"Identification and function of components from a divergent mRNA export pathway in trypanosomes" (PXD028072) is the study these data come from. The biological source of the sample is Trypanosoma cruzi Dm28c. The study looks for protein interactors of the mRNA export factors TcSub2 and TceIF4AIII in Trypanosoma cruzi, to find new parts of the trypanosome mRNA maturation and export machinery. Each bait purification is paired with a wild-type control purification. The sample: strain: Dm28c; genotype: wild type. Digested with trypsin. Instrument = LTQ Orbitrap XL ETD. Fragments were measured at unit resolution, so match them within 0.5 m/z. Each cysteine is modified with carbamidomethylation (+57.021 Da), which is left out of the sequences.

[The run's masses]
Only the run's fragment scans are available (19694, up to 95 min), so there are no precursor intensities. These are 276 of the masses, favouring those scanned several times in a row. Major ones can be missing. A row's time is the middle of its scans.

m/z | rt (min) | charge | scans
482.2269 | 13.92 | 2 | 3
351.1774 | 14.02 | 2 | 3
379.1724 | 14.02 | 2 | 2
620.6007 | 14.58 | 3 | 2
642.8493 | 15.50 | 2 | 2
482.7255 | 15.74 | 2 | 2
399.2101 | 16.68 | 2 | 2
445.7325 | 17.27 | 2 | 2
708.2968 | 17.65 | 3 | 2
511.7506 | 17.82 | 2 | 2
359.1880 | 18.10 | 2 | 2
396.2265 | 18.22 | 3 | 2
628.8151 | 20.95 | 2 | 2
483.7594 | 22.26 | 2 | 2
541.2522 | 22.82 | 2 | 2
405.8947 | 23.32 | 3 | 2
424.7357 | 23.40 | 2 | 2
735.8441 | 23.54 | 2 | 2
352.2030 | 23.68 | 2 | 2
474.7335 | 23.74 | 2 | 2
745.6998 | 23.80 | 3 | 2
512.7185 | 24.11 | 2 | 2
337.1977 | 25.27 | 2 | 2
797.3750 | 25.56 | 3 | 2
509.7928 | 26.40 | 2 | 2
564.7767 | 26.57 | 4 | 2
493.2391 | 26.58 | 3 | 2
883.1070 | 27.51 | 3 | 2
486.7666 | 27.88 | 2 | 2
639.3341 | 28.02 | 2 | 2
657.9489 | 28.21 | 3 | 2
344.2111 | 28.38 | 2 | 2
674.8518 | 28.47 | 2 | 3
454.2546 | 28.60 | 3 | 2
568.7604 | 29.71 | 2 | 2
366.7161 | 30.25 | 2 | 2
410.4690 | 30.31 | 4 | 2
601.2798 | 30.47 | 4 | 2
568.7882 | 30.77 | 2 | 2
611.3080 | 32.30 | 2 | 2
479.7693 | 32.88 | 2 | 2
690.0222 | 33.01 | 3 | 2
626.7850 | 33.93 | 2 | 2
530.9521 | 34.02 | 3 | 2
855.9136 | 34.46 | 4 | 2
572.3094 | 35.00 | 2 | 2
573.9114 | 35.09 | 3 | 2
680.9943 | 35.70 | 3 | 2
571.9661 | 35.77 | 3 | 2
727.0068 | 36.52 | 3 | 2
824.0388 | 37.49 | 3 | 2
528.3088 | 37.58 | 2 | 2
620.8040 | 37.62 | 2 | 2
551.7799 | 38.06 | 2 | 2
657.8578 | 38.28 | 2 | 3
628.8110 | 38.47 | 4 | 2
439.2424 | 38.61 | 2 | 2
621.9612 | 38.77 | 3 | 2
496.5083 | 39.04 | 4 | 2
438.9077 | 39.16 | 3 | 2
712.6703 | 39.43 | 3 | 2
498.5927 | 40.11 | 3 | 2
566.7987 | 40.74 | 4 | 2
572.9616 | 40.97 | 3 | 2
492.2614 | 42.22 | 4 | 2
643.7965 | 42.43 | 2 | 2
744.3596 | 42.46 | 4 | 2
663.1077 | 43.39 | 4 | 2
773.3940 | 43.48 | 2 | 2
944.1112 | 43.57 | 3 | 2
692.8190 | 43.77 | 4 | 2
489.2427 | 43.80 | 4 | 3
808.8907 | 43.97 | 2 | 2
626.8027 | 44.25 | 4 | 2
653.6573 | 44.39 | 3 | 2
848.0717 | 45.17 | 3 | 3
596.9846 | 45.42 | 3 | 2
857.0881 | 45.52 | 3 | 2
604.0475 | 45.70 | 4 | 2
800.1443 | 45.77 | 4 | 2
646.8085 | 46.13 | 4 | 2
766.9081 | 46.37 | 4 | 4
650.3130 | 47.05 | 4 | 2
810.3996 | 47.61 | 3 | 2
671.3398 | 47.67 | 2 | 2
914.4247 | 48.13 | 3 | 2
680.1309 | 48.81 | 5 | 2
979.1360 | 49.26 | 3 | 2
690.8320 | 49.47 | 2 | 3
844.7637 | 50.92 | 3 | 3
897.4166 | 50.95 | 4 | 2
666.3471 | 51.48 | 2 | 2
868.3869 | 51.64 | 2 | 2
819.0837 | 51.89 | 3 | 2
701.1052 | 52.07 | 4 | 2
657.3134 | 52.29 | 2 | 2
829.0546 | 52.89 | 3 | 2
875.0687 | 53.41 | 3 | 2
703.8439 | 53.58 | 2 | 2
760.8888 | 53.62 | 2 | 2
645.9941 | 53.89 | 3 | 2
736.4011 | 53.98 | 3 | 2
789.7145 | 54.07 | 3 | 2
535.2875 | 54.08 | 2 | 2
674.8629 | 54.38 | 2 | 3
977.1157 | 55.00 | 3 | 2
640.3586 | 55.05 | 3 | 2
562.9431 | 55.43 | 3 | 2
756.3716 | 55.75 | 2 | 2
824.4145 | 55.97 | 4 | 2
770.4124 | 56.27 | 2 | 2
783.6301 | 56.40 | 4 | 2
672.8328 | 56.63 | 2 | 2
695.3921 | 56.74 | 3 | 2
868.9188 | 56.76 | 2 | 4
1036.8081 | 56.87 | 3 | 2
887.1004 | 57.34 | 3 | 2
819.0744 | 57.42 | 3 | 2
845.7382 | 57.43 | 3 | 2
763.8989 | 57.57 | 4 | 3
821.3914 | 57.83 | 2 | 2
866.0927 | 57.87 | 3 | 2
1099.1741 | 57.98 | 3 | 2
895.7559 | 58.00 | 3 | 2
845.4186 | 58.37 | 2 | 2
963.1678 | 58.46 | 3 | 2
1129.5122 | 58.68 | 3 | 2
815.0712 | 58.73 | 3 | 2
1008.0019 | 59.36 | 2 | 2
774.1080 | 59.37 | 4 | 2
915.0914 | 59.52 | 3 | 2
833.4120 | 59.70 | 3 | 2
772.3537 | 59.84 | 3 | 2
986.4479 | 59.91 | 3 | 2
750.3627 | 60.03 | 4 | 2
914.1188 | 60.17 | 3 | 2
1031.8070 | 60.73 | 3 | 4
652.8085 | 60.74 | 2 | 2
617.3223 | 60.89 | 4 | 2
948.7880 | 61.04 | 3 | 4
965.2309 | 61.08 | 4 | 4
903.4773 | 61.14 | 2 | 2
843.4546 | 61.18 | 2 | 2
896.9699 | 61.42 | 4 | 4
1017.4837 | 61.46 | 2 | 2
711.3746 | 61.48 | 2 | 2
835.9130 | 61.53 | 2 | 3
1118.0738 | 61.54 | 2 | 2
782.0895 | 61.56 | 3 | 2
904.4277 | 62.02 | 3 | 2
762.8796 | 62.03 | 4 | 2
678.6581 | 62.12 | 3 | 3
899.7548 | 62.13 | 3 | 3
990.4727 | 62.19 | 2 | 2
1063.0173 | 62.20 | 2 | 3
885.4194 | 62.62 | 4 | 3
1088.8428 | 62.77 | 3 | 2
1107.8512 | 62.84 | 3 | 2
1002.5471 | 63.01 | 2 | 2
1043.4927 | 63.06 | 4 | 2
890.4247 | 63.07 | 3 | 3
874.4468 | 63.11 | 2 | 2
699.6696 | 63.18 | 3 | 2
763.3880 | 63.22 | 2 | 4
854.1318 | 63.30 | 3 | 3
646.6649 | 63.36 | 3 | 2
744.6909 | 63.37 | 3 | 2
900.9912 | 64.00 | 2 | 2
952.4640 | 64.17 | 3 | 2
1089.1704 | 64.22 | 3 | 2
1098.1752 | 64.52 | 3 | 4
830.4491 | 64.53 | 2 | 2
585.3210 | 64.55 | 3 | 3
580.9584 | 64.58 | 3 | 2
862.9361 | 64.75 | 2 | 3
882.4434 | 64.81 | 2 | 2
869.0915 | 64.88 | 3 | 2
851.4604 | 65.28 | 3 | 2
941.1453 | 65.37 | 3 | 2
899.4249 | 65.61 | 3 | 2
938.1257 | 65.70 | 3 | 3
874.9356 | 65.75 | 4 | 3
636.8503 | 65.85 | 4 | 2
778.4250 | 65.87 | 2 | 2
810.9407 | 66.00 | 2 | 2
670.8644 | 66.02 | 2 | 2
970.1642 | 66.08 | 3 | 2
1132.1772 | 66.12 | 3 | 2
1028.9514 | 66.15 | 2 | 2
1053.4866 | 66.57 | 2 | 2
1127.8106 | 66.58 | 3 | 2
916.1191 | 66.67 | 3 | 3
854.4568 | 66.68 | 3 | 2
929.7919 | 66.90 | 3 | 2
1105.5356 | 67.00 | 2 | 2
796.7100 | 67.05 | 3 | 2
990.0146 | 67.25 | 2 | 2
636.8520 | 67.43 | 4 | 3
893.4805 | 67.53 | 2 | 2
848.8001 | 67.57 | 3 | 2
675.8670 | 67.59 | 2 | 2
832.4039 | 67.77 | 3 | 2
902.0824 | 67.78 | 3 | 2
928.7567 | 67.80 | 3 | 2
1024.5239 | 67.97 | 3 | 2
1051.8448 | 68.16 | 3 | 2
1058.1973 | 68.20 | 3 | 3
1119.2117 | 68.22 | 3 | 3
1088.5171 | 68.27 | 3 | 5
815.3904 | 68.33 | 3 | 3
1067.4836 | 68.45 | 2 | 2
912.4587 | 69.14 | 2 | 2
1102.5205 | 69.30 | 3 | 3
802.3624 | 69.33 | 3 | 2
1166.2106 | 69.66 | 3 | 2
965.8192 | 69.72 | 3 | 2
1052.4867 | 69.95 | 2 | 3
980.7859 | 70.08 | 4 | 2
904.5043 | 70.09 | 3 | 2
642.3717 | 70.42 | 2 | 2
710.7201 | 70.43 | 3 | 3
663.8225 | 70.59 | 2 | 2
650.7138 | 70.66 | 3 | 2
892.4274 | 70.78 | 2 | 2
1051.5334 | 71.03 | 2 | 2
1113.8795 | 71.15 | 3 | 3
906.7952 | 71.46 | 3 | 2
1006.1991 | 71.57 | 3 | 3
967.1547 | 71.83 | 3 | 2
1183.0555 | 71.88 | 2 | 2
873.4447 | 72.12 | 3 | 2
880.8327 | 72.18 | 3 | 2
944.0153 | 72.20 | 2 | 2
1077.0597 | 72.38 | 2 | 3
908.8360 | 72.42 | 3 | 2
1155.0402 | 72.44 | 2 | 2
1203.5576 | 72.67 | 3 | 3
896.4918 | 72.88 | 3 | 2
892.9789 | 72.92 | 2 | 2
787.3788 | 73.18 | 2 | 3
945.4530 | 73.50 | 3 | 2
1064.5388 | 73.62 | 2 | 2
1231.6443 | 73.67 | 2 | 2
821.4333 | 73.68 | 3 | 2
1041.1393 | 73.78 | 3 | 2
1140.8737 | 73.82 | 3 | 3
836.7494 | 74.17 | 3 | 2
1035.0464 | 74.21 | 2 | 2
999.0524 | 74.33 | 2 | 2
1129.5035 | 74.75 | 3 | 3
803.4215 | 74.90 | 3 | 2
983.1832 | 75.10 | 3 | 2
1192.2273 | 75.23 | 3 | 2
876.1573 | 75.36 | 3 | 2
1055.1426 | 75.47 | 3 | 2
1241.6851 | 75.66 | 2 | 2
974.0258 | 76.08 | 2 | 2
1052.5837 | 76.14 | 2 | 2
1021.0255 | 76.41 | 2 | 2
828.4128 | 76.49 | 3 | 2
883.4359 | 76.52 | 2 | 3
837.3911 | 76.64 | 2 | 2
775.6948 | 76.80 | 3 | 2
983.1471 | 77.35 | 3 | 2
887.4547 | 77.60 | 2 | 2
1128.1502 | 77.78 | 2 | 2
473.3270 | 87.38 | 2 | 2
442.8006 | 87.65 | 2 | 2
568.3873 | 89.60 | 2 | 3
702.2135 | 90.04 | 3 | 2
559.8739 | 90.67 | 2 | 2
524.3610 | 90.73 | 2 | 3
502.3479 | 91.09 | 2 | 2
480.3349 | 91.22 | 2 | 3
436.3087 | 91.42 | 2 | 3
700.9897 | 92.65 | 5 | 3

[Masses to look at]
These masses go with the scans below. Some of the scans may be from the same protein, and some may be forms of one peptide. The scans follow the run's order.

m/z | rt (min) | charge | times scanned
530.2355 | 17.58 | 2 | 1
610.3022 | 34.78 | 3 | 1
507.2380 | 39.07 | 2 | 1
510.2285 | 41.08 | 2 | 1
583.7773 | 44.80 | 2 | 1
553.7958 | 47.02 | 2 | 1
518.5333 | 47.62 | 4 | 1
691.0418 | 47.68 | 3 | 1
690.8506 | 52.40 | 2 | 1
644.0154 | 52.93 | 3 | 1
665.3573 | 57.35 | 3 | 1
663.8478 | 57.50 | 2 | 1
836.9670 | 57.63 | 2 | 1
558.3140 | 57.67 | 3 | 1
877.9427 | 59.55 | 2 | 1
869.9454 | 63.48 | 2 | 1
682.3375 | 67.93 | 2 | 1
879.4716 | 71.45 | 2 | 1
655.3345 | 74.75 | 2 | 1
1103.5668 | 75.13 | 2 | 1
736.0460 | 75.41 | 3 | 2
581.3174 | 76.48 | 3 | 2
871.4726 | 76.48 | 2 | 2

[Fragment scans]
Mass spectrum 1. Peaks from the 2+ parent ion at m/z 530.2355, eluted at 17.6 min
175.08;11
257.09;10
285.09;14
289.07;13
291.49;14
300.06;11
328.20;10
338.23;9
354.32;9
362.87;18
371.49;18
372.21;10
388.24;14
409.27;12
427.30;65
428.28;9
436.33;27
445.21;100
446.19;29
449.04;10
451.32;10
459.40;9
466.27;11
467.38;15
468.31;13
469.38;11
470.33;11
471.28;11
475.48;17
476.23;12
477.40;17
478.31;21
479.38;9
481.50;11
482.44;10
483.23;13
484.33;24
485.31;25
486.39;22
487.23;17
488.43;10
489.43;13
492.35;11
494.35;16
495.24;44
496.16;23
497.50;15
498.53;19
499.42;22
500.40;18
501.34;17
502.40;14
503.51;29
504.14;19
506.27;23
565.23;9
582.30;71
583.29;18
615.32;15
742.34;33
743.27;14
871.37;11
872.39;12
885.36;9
Explained peaks: 175.08 y(1) +R; 289.07 y(2) +N; 388.24 y(3) +V; 445.21 y(4) +G; 582.30 y(5) +H; 742.34 y(6) +C; 871.37 y(7) +E; 436.33 y(7)²⁺; 615.32 b(5); 885.36 b(8) +GVN; 300.06 b(3)-H2O; 446.19 y(4) M+1; 583.29 y(5) M+1; 743.27 y(6) M+1
Peptide candidates:
  STECHGVNR (prob. 99%)
Protein: Cytoskeleton-associated protein CAP5.5 (TCDM_05540, V5DES7)

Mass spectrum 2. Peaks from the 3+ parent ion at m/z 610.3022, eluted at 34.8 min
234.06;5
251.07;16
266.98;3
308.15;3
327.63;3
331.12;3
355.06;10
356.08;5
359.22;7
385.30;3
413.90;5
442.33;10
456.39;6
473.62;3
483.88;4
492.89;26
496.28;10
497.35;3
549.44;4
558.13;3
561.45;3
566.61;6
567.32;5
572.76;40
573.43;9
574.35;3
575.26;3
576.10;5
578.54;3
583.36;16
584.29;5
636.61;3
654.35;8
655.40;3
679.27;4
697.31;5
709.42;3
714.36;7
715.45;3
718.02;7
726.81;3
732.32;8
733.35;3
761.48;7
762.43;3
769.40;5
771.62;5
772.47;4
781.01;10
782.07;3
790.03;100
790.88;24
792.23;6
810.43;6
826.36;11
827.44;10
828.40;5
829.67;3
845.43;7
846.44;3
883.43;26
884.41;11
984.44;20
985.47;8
Explained peaks: 359.22 y(3) +ALR; 496.28 y(4) +H; 583.36 y(5) +S; 654.35 y(6) +A; 769.40 y(7) +D; 826.36 y(8) +G; 883.43 y(9) +G; 442.33 y(9)²⁺; 984.44 y(10) +T; 492.89 y(10)²⁺; 549.44 y(11)²⁺ +I; 718.02 y(14)²⁺ +YSS; 761.48 y(15)²⁺ +S; 790.03 y(16)²⁺ +G; 572.76 y(17)³⁺ +H; 251.07 b(2) +LH; 308.15 b(3) +G; 732.32 b(7); 845.43 b(8) +I; 781.01 y(16)-H2O²⁺; 497.35 y(4) M+1; 584.29 y(5) M+1; 655.40 y(6) M+1; 733.35 b(7) M+1; 846.44 b(8) M+1; 884.41 y(9) M+1
Peptide candidates:
  LHGSYSSITGGDASHALR (prob. 99%)
Protein: Cytoskeleton-associated protein CAP5.5 (TCDM_05540, V5DES7)

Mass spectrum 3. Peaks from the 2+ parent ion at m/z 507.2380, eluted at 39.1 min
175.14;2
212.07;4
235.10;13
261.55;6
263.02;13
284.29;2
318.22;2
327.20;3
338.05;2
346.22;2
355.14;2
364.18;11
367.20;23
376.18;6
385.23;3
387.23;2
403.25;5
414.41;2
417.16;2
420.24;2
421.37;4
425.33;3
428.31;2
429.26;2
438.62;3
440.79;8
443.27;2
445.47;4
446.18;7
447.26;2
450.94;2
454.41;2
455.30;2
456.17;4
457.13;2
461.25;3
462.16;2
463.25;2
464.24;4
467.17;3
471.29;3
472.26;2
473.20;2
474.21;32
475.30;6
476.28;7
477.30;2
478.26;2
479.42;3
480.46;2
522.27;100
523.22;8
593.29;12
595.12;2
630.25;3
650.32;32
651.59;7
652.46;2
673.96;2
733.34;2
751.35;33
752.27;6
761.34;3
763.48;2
Explained peaks: 175.14 y(1) +R; 425.33 y(3) +SY; 522.27 y(4) +P; 593.29 y(5) +A; 650.32 y(6) +G; 751.35 y(7) +T; 263.02 b(2) +DF; 364.18 b(3) +T; 733.34 y(7)-H2O; 367.20 y(7)-H2O²⁺; 440.79 y(8)-H2O²⁺; 403.25 b(4)-H2O; 474.21 b(5)-H2O; 235.10 a(2); 464.24 a(5); 475.30 b(5)-H2O M+1; 523.22 y(4) M+1; 752.27 y(7) M+1
Peptide candidates:
  DFTGAPSYR (prob. 99%)
Protein: Cytoskeleton-associated protein CAP5.5 (TCDM_05540, V5DES7)

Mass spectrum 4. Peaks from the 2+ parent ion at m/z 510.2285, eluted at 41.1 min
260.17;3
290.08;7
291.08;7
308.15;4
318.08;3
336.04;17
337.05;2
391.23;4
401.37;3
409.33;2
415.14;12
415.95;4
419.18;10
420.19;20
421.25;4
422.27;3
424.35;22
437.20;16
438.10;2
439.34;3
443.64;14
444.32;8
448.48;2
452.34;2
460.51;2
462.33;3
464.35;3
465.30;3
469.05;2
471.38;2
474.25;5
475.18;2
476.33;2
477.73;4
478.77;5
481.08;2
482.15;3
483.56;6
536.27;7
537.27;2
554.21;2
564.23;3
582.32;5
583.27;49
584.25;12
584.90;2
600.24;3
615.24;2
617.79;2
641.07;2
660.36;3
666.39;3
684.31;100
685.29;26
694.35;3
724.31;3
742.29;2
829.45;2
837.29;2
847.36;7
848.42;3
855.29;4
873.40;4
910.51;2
Explained peaks: 260.17 y(2) +LK; 420.19 y(3) +C; 583.27 y(4) +Y; 684.31 y(5) +T; 847.36 y(6) +Y; 424.35 y(6)²⁺; 336.04 b(3) +DGY; 437.20 b(4) +T; 600.24 b(5) +Y; 873.40 b(7) +CL; 666.39 y(5)-H2O; 829.45 y(6)-H2O; 415.14 y(6)-H2O²⁺; 443.64 y(7)-H2O²⁺; 318.08 b(3)-H2O; 419.18 b(4)-H2O; 742.29 b(6)-H2O; 855.29 b(7)-H2O; 308.15 a(3); 421.25 y(3) M+1; 438.10 b(4) M+1; 584.25 y(4) M+1; 685.29 y(5) M+1; 848.42 y(6) M+1
Peptide candidates:
  DGYTYCLK (prob. 99%)
Protein: Cytoskeleton-associated protein CAP5.5 (TCDM_05540, V5DES7)

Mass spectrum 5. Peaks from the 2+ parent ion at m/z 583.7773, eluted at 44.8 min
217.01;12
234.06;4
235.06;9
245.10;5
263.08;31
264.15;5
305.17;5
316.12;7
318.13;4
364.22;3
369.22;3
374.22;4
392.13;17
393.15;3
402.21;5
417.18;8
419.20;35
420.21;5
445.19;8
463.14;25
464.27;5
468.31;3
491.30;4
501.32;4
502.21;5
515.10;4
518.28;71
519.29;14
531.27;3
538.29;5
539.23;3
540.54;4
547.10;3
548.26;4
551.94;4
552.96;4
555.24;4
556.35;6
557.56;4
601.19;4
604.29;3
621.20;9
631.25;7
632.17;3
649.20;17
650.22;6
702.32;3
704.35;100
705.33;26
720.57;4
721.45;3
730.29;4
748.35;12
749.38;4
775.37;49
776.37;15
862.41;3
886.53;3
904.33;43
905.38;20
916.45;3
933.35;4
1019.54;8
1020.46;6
Explained peaks: 234.06 y(2) +SK; 305.17 y(3) +A; 419.20 y(4) +N; 518.28 y(5) +V; 704.35 y(6) +W; 775.37 y(7) +A; 904.33 y(8) +E; 1019.54 y(9) +D; 263.08 b(2) +FD; 392.13 b(3) +E; 463.14 b(4) +A; 649.20 b(5) +W; 748.35 b(6) +V; 862.41 b(7) +N; 933.35 b(8) +A; 1020.46 b(9) +S; 217.01 y(2)-NH3; 402.21 y(4)-NH3; 245.10 b(2)-H2O; 445.19 b(4)-H2O; 631.25 b(5)-H2O; 730.29 b(6)-H2O; 916.45 b(8)-NH3; 235.06 a(2); 364.22 a(3); 621.20 a(5); 393.15 b(3) M+1; 420.21 y(4) M+1; 464.27 b(4) M+1; 519.29 y(5) M+1; 632.17 b(5)-H2O M+1; 650.22 b(5) M+1; 705.33 y(6) M+1; 749.38 b(6) M+1; 776.37 y(7) M+1; 905.38 y(8) M+1
Peptide candidates:
  FDEAWVNASK (prob. 99%)
Protein: Cytoskeleton-associated protein CAP5.5 (TCDM_05540, V5DES7)

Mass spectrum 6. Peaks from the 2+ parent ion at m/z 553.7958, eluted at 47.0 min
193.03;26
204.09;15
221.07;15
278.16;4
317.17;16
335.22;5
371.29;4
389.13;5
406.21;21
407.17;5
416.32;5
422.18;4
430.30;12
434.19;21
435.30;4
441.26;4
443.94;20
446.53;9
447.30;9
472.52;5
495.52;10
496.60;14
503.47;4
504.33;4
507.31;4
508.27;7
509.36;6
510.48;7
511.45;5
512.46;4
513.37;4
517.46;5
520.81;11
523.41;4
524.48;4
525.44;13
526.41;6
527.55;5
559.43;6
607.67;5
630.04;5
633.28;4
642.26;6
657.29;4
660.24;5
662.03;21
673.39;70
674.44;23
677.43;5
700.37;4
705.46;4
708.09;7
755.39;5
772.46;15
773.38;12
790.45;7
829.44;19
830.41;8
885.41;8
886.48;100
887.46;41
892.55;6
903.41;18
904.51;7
Explained peaks: 204.09 y(2) +GK; 317.17 y(3) +L; 430.30 y(4) +L; 559.43 y(5) +E; 673.39 y(6) +N; 772.46 y(7) +V; 829.44 y(8) +G; 886.48 y(9) +G; 443.94 y(9)²⁺; 525.44 y(10)²⁺ +Y; 221.07 b(2) +GY; 278.16 b(3) +G; 335.22 b(4) +G; 434.19 b(5) +V; 790.45 b(8) +NEL; 903.41 b(9) +L; 755.39 y(7)-NH3; 660.24 b(7)-NH3; 885.41 b(9)-H2O; 193.03 a(2); 406.21 a(5) or y(8)-H2O²⁺; 435.30 b(5) M+1; 674.44 y(6) M+1; 830.41 y(8) M+1; 887.46 y(9) M+1; 904.51 b(9) M+1
Peptide candidates:
  GYGGVNELLGK (prob. 99%)
Protein: Cytoskeleton-associated protein CAP5.5 (TCDM_05540, V5DES7)

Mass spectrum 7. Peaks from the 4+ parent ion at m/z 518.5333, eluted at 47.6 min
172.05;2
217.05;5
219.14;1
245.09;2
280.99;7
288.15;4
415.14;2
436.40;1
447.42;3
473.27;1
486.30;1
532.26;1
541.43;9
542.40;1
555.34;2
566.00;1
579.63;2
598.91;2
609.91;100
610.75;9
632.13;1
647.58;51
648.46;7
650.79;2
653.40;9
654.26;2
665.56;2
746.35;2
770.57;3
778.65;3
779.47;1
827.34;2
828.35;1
Explained peaks: 288.15 y(2) +IR; 541.43 y(10)²⁺; 598.91 y(11)²⁺ +D; 609.91 y(16)³⁺; 647.58 y(17)³⁺ +L; 245.09 b(2) +ML; 650.79 b(11)²⁺; 778.65 b(14)²⁺ +IAA; 217.05 a(2)
Peptide candidates:
  MLYRPDVDGRPIAAVEIR (prob. 99%)
Protein: Cytoskeleton-associated protein CAP5.5 (TCDM_05540, V5DES7)

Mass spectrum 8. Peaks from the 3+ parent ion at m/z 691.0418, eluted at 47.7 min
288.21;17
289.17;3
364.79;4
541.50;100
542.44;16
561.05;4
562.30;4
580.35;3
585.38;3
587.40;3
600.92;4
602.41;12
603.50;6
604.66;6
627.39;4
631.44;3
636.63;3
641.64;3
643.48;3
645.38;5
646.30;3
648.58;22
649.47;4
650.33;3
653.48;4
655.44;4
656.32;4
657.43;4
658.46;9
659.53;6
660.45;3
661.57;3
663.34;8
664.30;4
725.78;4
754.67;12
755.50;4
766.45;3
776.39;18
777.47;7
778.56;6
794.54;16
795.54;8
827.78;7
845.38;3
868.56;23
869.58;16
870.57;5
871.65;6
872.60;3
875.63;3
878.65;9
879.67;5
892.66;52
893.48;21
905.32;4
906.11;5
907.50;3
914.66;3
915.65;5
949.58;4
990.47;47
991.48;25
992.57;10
Explained peaks: 288.21 y(2) +IR; 587.40 y(5) +AVE; 658.46 y(6) +A; 868.56 y(8) +PI; 541.50 y(10)²⁺ +GR; 648.58 y(12)²⁺ +VD; 754.67 y(14)²⁺ +PD; 776.39 b(6); 990.47 b(8) +VD; 602.41 b(10)²⁺ +GR; 892.66 b(16)²⁺; 777.47 b(6) M+1; 869.58 y(8) M+1; 991.48 b(8) M+1
Peptide candidates:
  MLYRPDVDGRPIAAVEIR (prob. 99%)
Protein: Cytoskeleton-associated protein CAP5.5 (TCDM_05540, V5DES7)

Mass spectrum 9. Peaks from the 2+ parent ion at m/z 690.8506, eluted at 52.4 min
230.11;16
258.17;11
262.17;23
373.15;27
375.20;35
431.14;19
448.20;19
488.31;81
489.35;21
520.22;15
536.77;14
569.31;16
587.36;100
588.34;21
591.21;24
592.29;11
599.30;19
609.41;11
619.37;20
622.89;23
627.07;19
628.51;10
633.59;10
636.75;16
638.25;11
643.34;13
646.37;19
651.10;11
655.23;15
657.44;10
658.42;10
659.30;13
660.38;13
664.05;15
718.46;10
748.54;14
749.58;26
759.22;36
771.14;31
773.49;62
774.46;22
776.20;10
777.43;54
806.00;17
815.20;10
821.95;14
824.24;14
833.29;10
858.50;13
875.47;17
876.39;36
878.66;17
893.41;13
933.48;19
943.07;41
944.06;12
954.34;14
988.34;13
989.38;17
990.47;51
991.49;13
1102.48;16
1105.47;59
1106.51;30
Explained peaks: 262.17 y(2) +SR; 375.20 y(3) +L; 488.31 y(4) +L; 587.36 y(5) +V; 773.49 y(7) +SV; 933.48 y(8) +C; 990.47 y(9) +G; 1105.47 y(10) +D; 448.20 b(4); 893.41 b(8); 569.31 y(5)-H2O; 258.17 b(2)-H2O; 373.15 b(3)-H2O; 431.14 b(4)-NH3; 591.21 b(5)-NH3; 776.20 b(7)-H2O; 988.34 b(9)-H2O; 989.38 b(9)-NH3; 1102.48 b(10)-NH3; 489.35 y(4) M+1; 588.34 y(5) M+1; 592.29 b(5)-NH3 M+1; 774.46 y(7) M+1; 991.49 y(9) M+1; 1106.51 y(10) M+1
Peptide candidates:
  QFDGCSVVLLSR (prob. 99%)
Protein: Cytoskeleton-associated protein CAP5.5 (TCDM_05540, V5DES7)

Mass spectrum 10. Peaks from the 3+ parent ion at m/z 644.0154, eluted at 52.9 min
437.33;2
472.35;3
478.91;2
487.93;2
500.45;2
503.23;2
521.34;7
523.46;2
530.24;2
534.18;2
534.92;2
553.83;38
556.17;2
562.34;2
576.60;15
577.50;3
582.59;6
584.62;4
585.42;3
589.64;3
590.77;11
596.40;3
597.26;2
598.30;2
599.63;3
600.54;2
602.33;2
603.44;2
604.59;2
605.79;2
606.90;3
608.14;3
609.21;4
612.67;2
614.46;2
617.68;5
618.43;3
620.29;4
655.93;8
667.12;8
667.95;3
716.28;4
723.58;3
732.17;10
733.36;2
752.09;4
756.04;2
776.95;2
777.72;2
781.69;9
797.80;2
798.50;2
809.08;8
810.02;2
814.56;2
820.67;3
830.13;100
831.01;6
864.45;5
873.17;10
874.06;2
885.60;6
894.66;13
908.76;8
Explained peaks: 732.17 y(12)²⁺; 781.69 y(13)²⁺ +V; 830.13 y(14)²⁺ +P; 553.83 y(14)³⁺; 894.66 y(15)²⁺ +E; 590.77 y(15)-H2O³⁺
Peptide candidates:
  AAEPVEVM[Oxidation]LTLTQLDKR (prob. 99%)
Protein: Cytoskeleton-associated protein CAP5.5 (TCDM_05540, V5DES7)

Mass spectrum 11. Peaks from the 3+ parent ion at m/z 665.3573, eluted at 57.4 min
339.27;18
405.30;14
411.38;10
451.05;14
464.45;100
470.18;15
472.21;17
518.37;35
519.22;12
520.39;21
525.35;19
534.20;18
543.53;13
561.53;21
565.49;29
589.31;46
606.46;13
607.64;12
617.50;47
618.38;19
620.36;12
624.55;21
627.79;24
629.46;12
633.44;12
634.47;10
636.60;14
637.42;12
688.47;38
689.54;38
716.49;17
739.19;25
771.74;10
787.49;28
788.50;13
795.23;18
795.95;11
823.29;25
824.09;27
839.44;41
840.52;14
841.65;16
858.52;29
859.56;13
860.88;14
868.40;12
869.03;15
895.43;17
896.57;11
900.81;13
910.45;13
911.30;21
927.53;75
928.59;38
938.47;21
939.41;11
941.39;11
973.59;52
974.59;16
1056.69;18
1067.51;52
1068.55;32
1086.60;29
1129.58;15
Explained peaks: 405.30 y(3) +MVR; 518.37 y(4) +L; 617.50 y(5) +V; 716.49 y(6) +V; 927.53 y(8) +PN; 464.45 y(8)²⁺; 1056.69 y(9) +E; 841.65 y(14)²⁺; 589.31 b(5); 839.44 b(7) +SY; 938.47 b(8) +V; 1067.51 b(9) +E; 534.20 b(9)²⁺; 860.88 b(15)²⁺ or y(15)-H2O²⁺; 519.22 y(4) M+1; 618.38 y(5) M+1; 840.52 b(7) M+1; 928.59 y(8) M+1; 939.41 b(8) M+1; 1068.55 b(9) M+1
Peptide candidates:
  VRGEFSYVEPNVVLMVR (prob. 99%)
Protein: Cytoskeleton-associated protein CAP5.5 (TCDM_05540, V5DES7)

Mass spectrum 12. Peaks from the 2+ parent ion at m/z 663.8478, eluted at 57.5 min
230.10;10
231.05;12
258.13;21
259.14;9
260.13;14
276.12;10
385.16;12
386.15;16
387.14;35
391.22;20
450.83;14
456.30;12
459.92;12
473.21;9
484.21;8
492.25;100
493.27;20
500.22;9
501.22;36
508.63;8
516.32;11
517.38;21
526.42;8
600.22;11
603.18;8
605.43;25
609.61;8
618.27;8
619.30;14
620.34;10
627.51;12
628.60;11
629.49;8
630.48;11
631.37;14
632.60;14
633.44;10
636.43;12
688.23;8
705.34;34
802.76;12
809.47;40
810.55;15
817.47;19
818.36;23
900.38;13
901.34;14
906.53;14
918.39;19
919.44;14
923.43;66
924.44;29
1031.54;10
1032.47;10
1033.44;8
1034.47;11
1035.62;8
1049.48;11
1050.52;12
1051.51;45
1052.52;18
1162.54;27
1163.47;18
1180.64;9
Explained peaks: 260.13 y(2) +LK; 391.22 y(3) +M; 492.25 y(4) +T; 605.43 y(5) +I; 809.47 y(7) +FG; 923.43 y(8) +N; 1051.51 y(9) +Q; 526.42 y(9)²⁺; 276.12 b(2) +QF; 1180.64 b(10); 1034.47 y(9)-NH3; 258.13 b(2)-H2O; 386.15 b(3)-H2O; 387.14 b(3)-NH3; 500.22 b(4)-H2O; 501.22 b(4)-NH3; 705.34 b(6)-NH3; 818.36 b(7)-NH3; 918.39 b(8)-H2O; 1049.48 b(9)-H2O; 1050.52 b(9)-NH3; 1162.54 b(10)-H2O; 493.27 y(4) M+1; 810.55 y(7) M+1; 924.44 y(8) M+1; 1035.62 y(9)-NH3 M+1; 1052.52 y(9) M+1; 1163.47 b(10)-H2O M+1
Peptide candidates:
  QFQNFGITMLK (prob. 99%)
Protein: Cytoskeleton-associated protein CAP5.5 (TCDM_05540, V5DES7)

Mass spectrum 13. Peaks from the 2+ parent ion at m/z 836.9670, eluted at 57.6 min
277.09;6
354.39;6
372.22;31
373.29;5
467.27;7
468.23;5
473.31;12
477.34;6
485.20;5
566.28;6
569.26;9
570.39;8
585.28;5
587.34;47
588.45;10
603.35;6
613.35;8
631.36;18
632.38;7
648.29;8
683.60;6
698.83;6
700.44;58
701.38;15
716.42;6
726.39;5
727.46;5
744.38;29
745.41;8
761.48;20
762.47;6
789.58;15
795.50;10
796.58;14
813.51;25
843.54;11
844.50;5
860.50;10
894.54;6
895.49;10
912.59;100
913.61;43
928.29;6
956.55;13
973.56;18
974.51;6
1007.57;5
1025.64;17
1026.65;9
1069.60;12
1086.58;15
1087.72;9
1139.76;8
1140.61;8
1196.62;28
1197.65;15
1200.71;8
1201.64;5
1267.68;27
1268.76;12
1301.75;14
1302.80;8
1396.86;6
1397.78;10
Explained peaks: 372.22 y(4); 473.31 y(5) +T; 587.34 y(6) +N; 700.44 y(7) +L; 813.51 y(8) +L; 912.59 y(9) +V; 1025.64 y(10) +I; 1139.76 y(11) +N; 1196.62 y(12) +G; 1267.68 y(13) +A; 1396.86 y(14) +E; 698.83 y(14)²⁺; 277.09 b(2) +YL; 477.34 b(4) +EA; 648.29 b(6) +GN; 761.48 b(7) +I; 860.50 b(8) +V; 973.56 b(9) +L; 1086.58 b(10) +L; 1200.71 b(11) +N; 1301.75 b(12) +T; 569.26 y(6)-H2O; 795.50 y(8)-H2O; 894.54 y(9)-H2O; 895.49 y(9)-NH3; 1007.57 y(10)-H2O; 631.36 b(6)-NH3; 744.38 b(7)-NH3; 843.54 b(8)-NH3; 956.55 b(9)-NH3; 1069.60 b(10)-NH3; 373.29 y(4) M+1; 588.45 y(6) M+1; 632.38 b(6)-NH3 M+1; 701.38 y(7) M+1; 745.41 b(7)-NH3 M+1; 762.47 b(7) M+1; 844.50 b(8)-NH3 M+1; 913.61 y(9) M+1; 974.51 b(9) M+1; 1026.65 y(10) M+1; 1087.72 b(10) M+1; 1197.65 y(12) M+1; 1201.64 b(11) M+1; 1268.76 y(13) M+1; 1302.80 b(12) M+1
Peptide candidates:
  YLEAGNIVLLNTPAGK (prob. 99%)
Protein: Cytoskeleton-associated protein CAP5.5 (TCDM_05540, V5DES7)

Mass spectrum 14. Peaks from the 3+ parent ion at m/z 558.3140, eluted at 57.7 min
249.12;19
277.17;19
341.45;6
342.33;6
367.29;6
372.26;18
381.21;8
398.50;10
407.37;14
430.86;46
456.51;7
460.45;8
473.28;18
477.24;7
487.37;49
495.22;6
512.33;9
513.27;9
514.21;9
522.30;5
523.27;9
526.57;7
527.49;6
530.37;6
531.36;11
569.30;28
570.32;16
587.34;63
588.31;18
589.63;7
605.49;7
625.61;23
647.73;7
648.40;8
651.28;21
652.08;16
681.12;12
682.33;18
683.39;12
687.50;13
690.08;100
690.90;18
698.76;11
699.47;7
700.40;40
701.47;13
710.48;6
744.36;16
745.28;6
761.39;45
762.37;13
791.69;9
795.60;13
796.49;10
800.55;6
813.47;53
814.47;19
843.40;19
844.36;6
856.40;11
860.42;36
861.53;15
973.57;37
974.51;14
Same neutral mass as scan 13, in a different charge state and at about the same time. The peaks in common include that scan's b(8), b(9), y(4), y(5), y(6), y(7), y(8) and y(14)²⁺.
Explained peaks: 372.26 y(4); 473.28 y(5) +T; 587.34 y(6) +N; 700.40 y(7) +L; 813.47 y(8) +L; 407.37 y(8)²⁺; 698.76 y(14)²⁺; 277.17 b(2) +YL; 477.24 b(4) +EA; 648.40 b(6) +GN; 761.39 b(7) +I; 860.42 b(8) +V; 430.86 b(8)²⁺; 973.57 b(9) +L; 487.37 b(9)²⁺; 651.28 b(12)²⁺ +LNT; 569.30 y(6)-H2O; 690.08 y(14)-H2O²⁺; 744.36 b(7)-NH3; 249.12 a(2); 588.31 y(6) M+1; 701.47 y(7) M+1; 745.28 b(7)-NH3 M+1; 762.37 b(7) M+1; 814.47 y(8) M+1; 861.53 b(8) M+1; 974.51 b(9) M+1
Peptide candidates:
  YLEAGNIVLLNTPAGK (prob. 99%)
Protein: Cytoskeleton-associated protein CAP5.5 (TCDM_05540, V5DES7)

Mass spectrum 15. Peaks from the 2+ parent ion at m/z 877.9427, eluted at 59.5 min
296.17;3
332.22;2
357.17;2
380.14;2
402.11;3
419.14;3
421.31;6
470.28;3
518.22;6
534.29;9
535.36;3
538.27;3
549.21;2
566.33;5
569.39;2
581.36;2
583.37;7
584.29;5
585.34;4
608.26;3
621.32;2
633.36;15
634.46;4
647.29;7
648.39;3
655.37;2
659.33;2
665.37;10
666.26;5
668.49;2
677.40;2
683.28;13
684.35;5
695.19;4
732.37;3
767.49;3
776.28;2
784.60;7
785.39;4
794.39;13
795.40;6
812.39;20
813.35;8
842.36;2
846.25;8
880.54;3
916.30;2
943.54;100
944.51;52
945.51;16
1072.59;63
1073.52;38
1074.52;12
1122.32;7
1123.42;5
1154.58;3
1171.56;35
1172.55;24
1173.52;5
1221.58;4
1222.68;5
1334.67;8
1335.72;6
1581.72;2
Explained peaks: 534.29 y(4); 633.36 y(5) +V; 732.37 y(6) +V; 943.54 y(8) +PN; 1072.59 y(9) +E; 1171.56 y(10) +V; 683.28 b(6); 812.39 b(7) +E; 1221.58 b(11); 1154.58 y(10)-NH3; 566.33 b(5)-H2O; 665.37 b(6)-H2O; 794.39 b(7)-H2O; 655.37 a(6); 535.36 y(4) M+1; 634.46 y(5) M+1; 684.35 b(6) M+1; 795.40 b(7)-H2O M+1; 813.35 b(7) M+1; 944.51 y(8) M+1; 1073.52 y(9) M+1; 1172.55 y(10) M+1
Peptide candidates:
  GEFSYVEPNVVLM[Oxidation]VR (prob. 99%)
Protein: Cytoskeleton-associated protein CAP5.5 (TCDM_05540, V5DES7)

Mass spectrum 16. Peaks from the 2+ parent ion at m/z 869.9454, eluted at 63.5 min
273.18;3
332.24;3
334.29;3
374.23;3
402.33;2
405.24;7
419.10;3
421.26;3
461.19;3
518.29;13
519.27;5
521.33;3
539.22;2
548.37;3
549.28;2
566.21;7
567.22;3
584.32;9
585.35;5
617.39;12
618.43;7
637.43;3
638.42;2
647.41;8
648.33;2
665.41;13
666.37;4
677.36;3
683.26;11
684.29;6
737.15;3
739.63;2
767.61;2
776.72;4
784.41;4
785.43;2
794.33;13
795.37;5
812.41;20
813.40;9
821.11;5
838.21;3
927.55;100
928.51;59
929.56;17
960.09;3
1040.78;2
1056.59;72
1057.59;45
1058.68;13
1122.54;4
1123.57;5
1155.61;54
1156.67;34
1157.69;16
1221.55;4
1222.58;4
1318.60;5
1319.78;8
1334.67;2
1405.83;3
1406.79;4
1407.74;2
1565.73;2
Compared with scan 15, this peptide measures about 15.99 Da lighter. Shared peaks include that scan's b(6), b(7) and b(11). Moved by the same mass: scan 15's y(4) to 518.29, y(5) to 617.39, y(8) to 927.55, y(9) to 1056.59, y(10) to 1155.61.
Explained peaks: 405.24 y(3) +MVR; 518.29 y(4) +L; 617.39 y(5) +V; 927.55 y(8) +PNV; 1056.59 y(9) +E; 1155.61 y(10) +V; 1405.83 y(12) +SY; 334.29 b(3) +GEF; 421.26 b(4) +S; 584.32 b(5) +Y; 683.26 b(6) +V; 812.41 b(7) +E; 1122.54 b(10) +PNV; 1221.55 b(11) +V; 1334.67 b(12) +L; 566.21 b(5)-H2O; 665.41 b(6)-H2O; 794.33 b(7)-H2O; 784.41 a(7); 519.27 y(4) M+1; 666.37 b(6)-H2O M+1; 684.29 b(6) M+1; 813.40 b(7) M+1; 928.51 y(8) M+1; 1057.59 y(9) M+1; 1156.67 y(10) M+1; 1222.58 b(11) M+1
Peptide candidates:
  GEFSYVEPNVVLMVR (prob. 99%)
Protein: Cytoskeleton-associated protein CAP5.5 (TCDM_05540, V5DES7)

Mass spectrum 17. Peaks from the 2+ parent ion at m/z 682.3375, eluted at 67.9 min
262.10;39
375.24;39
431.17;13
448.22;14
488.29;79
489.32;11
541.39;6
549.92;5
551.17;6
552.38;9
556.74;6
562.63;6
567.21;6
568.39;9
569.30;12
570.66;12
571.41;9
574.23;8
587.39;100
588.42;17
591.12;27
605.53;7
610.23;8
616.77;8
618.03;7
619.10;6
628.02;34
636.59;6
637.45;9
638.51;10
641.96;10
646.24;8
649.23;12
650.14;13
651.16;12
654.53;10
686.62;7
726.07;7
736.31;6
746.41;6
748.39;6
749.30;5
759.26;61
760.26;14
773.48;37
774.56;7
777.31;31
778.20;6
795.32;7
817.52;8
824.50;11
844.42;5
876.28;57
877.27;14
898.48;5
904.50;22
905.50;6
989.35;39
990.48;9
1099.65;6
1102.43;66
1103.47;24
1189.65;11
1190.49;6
Compared with scan 9, the neutral mass is about 17.03 Da lighter. Shared peaks include scan 9's y(2), y(3), y(4), y(5), y(7) and y(9). Moved by the same mass: scan 9's b(4) to 431.17, b(8) to 876.28.
Explained peaks: 262.10 y(2) +SR; 375.24 y(3) +L; 488.29 y(4) +L; 587.39 y(5) +V; 773.48 y(7) +SV; 990.48 y(9) +GC; 431.17 b(4); 591.12 b(5) +C; 777.31 b(7) +SV; 876.28 b(8) +V; 989.35 b(9) +L; 1102.43 b(10) +L; 1189.65 b(11) +S; 569.30 y(5)-H2O; 574.23 b(5)-NH3; 759.26 b(7)-H2O; 489.32 y(4) M+1; 588.42 y(5) M+1; 774.56 y(7) M+1; 778.20 b(7) M+1; 877.27 b(8) M+1; 1103.47 b(10) M+1; 1190.49 b(11) M+1
Peptide candidates:
  [Gln->pyro-Glu]-QFDGCSVVLLSR (prob. 99%)
Protein: Cytoskeleton-associated protein CAP5.5 (TCDM_05540, V5DES7)

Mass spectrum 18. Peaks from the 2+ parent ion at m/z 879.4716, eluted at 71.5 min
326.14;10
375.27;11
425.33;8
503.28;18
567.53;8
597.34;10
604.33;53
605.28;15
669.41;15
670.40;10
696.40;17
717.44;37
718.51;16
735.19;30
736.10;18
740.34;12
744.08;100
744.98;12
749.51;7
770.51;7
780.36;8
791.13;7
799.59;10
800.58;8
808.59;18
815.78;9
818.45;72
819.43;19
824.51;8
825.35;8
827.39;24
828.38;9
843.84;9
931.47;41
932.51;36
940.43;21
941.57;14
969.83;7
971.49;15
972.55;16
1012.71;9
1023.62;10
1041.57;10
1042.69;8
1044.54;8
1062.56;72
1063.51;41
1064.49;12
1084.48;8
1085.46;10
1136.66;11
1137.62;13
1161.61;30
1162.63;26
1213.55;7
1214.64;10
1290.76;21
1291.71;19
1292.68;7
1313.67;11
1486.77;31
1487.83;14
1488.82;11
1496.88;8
Explained peaks: 375.27 y(3) +LDK; 503.28 y(4) +Q; 604.33 y(5) +T; 717.44 y(6) +L; 818.45 y(7) +T; 931.47 y(8) +L; 1062.56 y(9) +M; 1161.61 y(10) +V; 1290.76 y(11) +E; 1486.77 y(13) +PV; 744.08 y(13)²⁺; 808.59 y(14)²⁺ +E; 843.84 y(15)²⁺ +A; 597.34 b(6); 696.40 b(7) +V; 827.39 b(8) +M; 940.43 b(9) +L; 1041.57 b(10) +T; 1496.88 b(14); 1044.54 y(9)-H2O; 1136.66 b(11)-H2O; 605.28 y(5) M+1; 718.51 y(6) M+1; 819.43 y(7) M+1; 828.38 b(8) M+1; 941.57 b(9) M+1; 1042.69 b(10) M+1; 1063.51 y(9) M+1; 1162.63 y(10) M+1; 1291.71 y(11) M+1; 1487.83 y(13) M+1
Peptide candidates:
  AAEPVEVMLTLTQLDK (prob. 99%)
Protein: Cytoskeleton-associated protein CAP5.5 (TCDM_05540, V5DES7)

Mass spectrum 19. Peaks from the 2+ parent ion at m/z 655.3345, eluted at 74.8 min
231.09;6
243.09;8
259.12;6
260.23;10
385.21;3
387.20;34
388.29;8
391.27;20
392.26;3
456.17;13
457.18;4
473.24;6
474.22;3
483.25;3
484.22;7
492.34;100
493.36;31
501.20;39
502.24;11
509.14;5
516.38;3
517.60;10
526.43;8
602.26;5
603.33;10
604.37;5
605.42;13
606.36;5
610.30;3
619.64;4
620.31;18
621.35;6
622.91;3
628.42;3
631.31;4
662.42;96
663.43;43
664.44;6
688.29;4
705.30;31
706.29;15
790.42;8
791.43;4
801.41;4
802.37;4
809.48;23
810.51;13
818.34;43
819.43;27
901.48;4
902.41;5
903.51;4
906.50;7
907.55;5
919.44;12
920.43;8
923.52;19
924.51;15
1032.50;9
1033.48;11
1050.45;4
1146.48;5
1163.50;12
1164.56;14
Relative to scan 12, the neutral mass is about 17.03 Da lighter. Shared peaks include that scan's y(2), y(3), y(4), y(5), y(7), y(8) and y(9)²⁺. Shifted by that mass: that scan's b(2) to 259.12, b(10) to 1163.50.
Explained peaks: 260.23 y(2) +LK; 391.27 y(3) +M; 492.34 y(4) +T; 605.42 y(5) +I; 662.42 y(6) +G; 809.48 y(7) +F; 923.52 y(8) +N; 526.43 y(9)²⁺ +Q; 259.12 b(2) +[Gln->pyro-Glu]-QF; 387.20 b(3) +Q; 501.20 b(4) +N; 705.30 b(6) +FG; 818.34 b(7) +I; 919.44 b(8) +T; 1050.45 b(9) +M; 1163.50 b(10) +L; 906.50 y(8)-NH3; 483.25 b(4)-H2O; 484.22 b(4)-NH3; 631.31 b(5)-NH3; 688.29 b(6)-NH3; 801.41 b(7)-NH3; 901.48 b(8)-H2O; 902.41 b(8)-NH3; 1032.50 b(9)-H2O; 1033.48 b(9)-NH3; 1146.48 b(10)-NH3; 231.09 a(2); 473.24 a(4); 620.31 a(5); 790.42 a(7); 388.29 b(3) M+1; 392.26 y(3) M+1; 493.36 y(4) M+1; 502.24 b(4) M+1; 606.36 y(5) M+1; 663.43 y(6) M+1; 706.29 b(6) M+1; 810.51 y(7) M+1; 819.43 b(7) M+1; 903.51 b(8)-NH3 M+1; 907.55 y(8)-NH3 M+1; 920.43 b(8) M+1
Peptide candidates:
  [Gln->pyro-Glu]-QFQNFGITMLK (prob. 99%)
Protein: Cytoskeleton-associated protein CAP5.5 (TCDM_05540, V5DES7)

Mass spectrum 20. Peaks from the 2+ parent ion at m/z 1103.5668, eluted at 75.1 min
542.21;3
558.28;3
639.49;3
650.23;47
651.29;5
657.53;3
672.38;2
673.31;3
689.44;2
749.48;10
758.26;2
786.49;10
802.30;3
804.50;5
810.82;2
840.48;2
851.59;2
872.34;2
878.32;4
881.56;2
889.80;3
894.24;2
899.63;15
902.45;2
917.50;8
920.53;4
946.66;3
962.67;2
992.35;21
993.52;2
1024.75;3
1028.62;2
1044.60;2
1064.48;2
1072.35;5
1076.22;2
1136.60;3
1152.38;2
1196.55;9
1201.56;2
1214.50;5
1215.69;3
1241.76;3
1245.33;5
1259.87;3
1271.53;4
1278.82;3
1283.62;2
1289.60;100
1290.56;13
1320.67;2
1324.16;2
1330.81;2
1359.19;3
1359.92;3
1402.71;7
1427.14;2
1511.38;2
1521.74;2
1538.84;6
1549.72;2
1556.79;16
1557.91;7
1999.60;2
Explained peaks: 650.23 y(5); 749.48 y(6) +V; 878.32 y(7) +E; 992.35 y(8) +N; 1289.60 y(11) +PTV; 1402.71 y(12) +L; 1549.72 y(13) +F; 542.21 b(5); 657.53 b(6) +D; 804.50 b(7) +F; 917.50 b(8) +L; 1214.50 b(11) +PTV; 1556.79 b(14) +NEV; 1271.53 y(11)-H2O; 639.49 b(6)-H2O; 786.49 b(7)-H2O; 899.63 b(8)-H2O; 1196.55 b(11)-H2O; 1538.84 b(14)-H2O; 651.29 y(5) M+1; 993.52 y(8) M+1; 1215.69 b(11) M+1; 1290.56 y(11) M+1; 1557.91 b(14) M+1
Peptide candidates:
  TVLLDDFLPTVNEVPCFAR (prob. 99%)
Protein: Cytoskeleton-associated protein CAP5.5 (TCDM_05540, V5DES7)

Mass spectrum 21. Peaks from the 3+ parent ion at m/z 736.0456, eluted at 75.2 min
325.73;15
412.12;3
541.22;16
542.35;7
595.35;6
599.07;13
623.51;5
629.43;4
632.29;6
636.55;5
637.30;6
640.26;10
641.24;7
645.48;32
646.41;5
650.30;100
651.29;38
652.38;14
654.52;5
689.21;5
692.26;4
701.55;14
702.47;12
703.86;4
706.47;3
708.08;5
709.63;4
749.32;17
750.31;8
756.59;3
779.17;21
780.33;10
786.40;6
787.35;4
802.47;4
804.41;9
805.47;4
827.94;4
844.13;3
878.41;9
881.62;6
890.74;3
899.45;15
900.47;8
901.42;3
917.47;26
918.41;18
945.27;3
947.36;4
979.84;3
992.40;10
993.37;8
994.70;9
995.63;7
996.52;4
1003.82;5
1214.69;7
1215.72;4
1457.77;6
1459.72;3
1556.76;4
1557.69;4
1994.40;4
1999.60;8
The same neutral mass as scan 20, in a different charge state and at about the same time. Shared peaks include scan 20's b(7), b(8), b(11), b(14), y(5), y(6), y(7) and y(8).
Explained peaks: 650.30 y(5); 325.73 y(5)²⁺; 749.32 y(6) +V; 878.41 y(7) +E; 992.40 y(8) +N; 645.48 y(11)²⁺ +PTV; 542.35 b(5); 804.41 b(7) +DF; 917.47 b(8) +L; 1214.69 b(11) +PTV; 1457.77 b(13) +NE; 1556.76 b(14) +V; 779.17 b(14)²⁺; 632.29 y(5)-H2O; 994.70 y(17)-H2O²⁺; 786.40 b(7)-H2O; 899.45 b(8)-H2O; 599.07 b(11)-H2O²⁺; 629.43 a(6); 651.29 y(5) M+1; 750.31 y(6) M+1; 787.35 b(7)-H2O M+1; 805.47 b(7) M+1; 900.47 b(8)-H2O M+1; 918.41 b(8) M+1; 1215.72 b(11) M+1; 1557.69 b(14) M+1
Peptide candidates:
  TVLLDDFLPTVNEVPCFAR (prob. 99%)
Protein: Cytoskeleton-associated protein CAP5.5 (TCDM_05540, V5DES7)

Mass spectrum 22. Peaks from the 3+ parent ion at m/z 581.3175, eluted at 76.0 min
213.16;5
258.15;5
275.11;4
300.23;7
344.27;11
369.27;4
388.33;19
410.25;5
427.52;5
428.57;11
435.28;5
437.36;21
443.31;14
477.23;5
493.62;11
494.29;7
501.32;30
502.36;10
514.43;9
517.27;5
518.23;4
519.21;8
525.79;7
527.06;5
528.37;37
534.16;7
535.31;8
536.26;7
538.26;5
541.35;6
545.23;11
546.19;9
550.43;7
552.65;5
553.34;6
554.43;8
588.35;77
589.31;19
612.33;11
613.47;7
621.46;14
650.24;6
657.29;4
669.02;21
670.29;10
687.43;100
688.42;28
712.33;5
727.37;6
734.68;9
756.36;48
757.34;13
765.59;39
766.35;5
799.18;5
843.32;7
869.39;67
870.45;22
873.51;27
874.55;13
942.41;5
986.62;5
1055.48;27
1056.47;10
Explained peaks: 275.11 y(2) +QK; 388.33 y(3) +L; 501.32 y(4) +L; 588.35 y(5) +S; 687.43 y(6) +V; 344.27 y(6)²⁺; 873.51 y(7) +W; 437.36 y(7)²⁺; 986.62 y(8) +L; 493.62 y(8)²⁺; 765.59 y(13)²⁺; 213.16 b(2) +VL; 443.31 b(4) +DD; 756.36 b(7) +PSE; 869.39 b(8) +L; 435.28 b(8)²⁺; 1055.48 b(9) +W; 528.37 b(9)²⁺; 621.46 b(11)²⁺ +VS; 734.68 b(13)²⁺ +LL; 258.15 y(2)-NH3; 519.21 b(9)-H2O²⁺; 612.33 b(11)-H2O²⁺; 669.02 b(12)-H2O²⁺; 300.23 a(3); 502.36 y(4) M+1; 589.31 y(5) M+1; 688.42 y(6) M+1; 757.34 b(7) M+1; 870.45 b(8) M+1; 874.55 y(7) M+1; 1056.47 b(9) M+1
Peptide candidates:
  VLDDPSELWVSLLQK (prob. 99%)
Protein: Cytoskeleton-associated protein CAP5.5 (TCDM_05540, V5DES7)

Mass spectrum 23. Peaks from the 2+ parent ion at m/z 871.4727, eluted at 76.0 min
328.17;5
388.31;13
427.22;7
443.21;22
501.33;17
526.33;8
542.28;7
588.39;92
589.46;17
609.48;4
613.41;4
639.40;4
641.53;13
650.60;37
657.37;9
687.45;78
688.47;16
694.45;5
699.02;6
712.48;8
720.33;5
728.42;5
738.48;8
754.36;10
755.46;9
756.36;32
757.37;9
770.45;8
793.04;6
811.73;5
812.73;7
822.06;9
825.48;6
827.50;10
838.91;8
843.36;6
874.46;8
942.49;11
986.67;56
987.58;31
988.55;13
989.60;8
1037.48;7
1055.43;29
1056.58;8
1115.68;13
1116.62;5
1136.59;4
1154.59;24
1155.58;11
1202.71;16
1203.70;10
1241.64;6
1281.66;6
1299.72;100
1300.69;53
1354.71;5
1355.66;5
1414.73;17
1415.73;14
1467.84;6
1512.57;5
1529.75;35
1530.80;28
Same neutral mass as scan 22, in a different charge state and at about the same time. The peaks in common include that scan's b(4), b(7), b(9), y(3), y(4), y(5), y(6) and y(8).
Explained peaks: 388.31 y(3) +LQK; 501.33 y(4) +L; 588.39 y(5) +S; 687.45 y(6) +V; 986.67 y(8) +LW; 1115.68 y(9) +E; 1202.71 y(10) +S; 1299.72 y(11) +P; 650.60 y(11)²⁺; 1414.73 y(12) +D; 1529.75 y(13) +D; 822.06 y(14)²⁺ +L; 328.17 b(3) +VLD; 443.21 b(4) +D; 756.36 b(7) +PSE; 1055.43 b(9) +LW; 1154.59 b(10) +V; 1241.64 b(11) +S; 1354.71 b(12) +L; 1467.84 b(13) +L; 1281.66 y(11)-H2O; 641.53 y(11)-H2O²⁺; 699.02 y(12)-H2O²⁺; 738.48 b(7)-H2O; 1037.48 b(9)-H2O; 1136.59 b(10)-H2O; 728.42 a(7); 589.46 y(5) M+1; 688.47 y(6) M+1; 757.37 b(7) M+1; 987.58 y(8) M+1; 1056.58 b(9) M+1; 1116.62 y(9) M+1; 1155.58 b(10) M+1; 1203.70 y(10) M+1; 1300.69 y(11) M+1; 1355.66 b(12) M+1; 1415.73 y(12) M+1; 1530.80 y(13) M+1
Peptide candidates:
  VLDDPSELWVSLLQK (prob. 98%)
Protein: Cytoskeleton-associated protein CAP5.5 (TCDM_05540, V5DES7)

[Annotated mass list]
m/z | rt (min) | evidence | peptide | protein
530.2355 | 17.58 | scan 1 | STECHGVNR | Cytoskeleton-associated protein CAP5.5 (V5DES7)
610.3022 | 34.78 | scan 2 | LHGSYSSITGGDASHALR | Cytoskeleton-associated protein CAP5.5 (V5DES7)
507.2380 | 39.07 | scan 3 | DFTGAPSYR | Cytoskeleton-associated protein CAP5.5 (V5DES7)
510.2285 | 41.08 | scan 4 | DGYTYCLK | Cytoskeleton-associated protein CAP5.5 (V5DES7)
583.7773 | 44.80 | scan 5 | FDEAWVNASK | Cytoskeleton-associated protein CAP5.5 (V5DES7)
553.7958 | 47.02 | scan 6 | GYGGVNELLGK | Cytoskeleton-associated protein CAP5.5 (V5DES7)
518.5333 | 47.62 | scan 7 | MLYRPDVDGRPIAAVEIR | Cytoskeleton-associated protein CAP5.5 (V5DES7)
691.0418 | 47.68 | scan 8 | MLYRPDVDGRPIAAVEIR | Cytoskeleton-associated protein CAP5.5 (V5DES7)
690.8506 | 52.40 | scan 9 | QFDGCSVVLLSR | Cytoskeleton-associated protein CAP5.5 (V5DES7)
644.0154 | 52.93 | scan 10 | AAEPVEVM[Oxidation]LTLTQLDKR | Cytoskeleton-associated protein CAP5.5 (V5DES7)
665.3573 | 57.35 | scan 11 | VRGEFSYVEPNVVLMVR | Cytoskeleton-associated protein CAP5.5 (V5DES7)
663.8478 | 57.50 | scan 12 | QFQNFGITMLK | Cytoskeleton-associated protein CAP5.5 (V5DES7)
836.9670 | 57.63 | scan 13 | YLEAGNIVLLNTPAGK | Cytoskeleton-associated protein CAP5.5 (V5DES7)
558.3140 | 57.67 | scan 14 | YLEAGNIVLLNTPAGK | Cytoskeleton-associated protein CAP5.5 (V5DES7)
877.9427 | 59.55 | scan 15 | GEFSYVEPNVVLM[Oxidation]VR | Cytoskeleton-associated protein CAP5.5 (V5DES7)
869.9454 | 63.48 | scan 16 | GEFSYVEPNVVLMVR | Cytoskeleton-associated protein CAP5.5 (V5DES7)
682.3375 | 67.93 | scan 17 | [Gln->pyro-Glu]-QFDGCSVVLLSR | Cytoskeleton-associated protein CAP5.5 (V5DES7)
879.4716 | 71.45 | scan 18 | AAEPVEVMLTLTQLDK | Cytoskeleton-associated protein CAP5.5 (V5DES7)
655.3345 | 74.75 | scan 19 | [Gln->pyro-Glu]-QFQNFGITMLK | Cytoskeleton-associated protein CAP5.5 (V5DES7)
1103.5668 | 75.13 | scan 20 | TVLLDDFLPTVNEVPCFAR | Cytoskeleton-associated protein CAP5.5 (V5DES7)
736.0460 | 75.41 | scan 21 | TVLLDDFLPTVNEVPCFAR | Cytoskeleton-associated protein CAP5.5 (V5DES7)
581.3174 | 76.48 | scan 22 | VLDDPSELWVSLLQK | Cytoskeleton-associated protein CAP5.5 (V5DES7)
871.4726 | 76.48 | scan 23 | VLDDPSELWVSLLQK | Cytoskeleton-associated protein CAP5.5 (V5DES7)

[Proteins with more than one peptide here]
- Scans 1, 2, 3, 4, 5, 6, 7, 8, 9, 10, 11, 12, 13, 14, 15, 16, 17, 18, 19, 20, 21, 22 and 23: 16 peptides of Cytoskeleton-associated protein CAP5.5 (TCDM_05540, V5DES7). These scans cover residues 229-246, 248-256, 324-357, 362-409, 413-428, 440-447, 451-461, 514-525 and 533-566 of its 792 residues.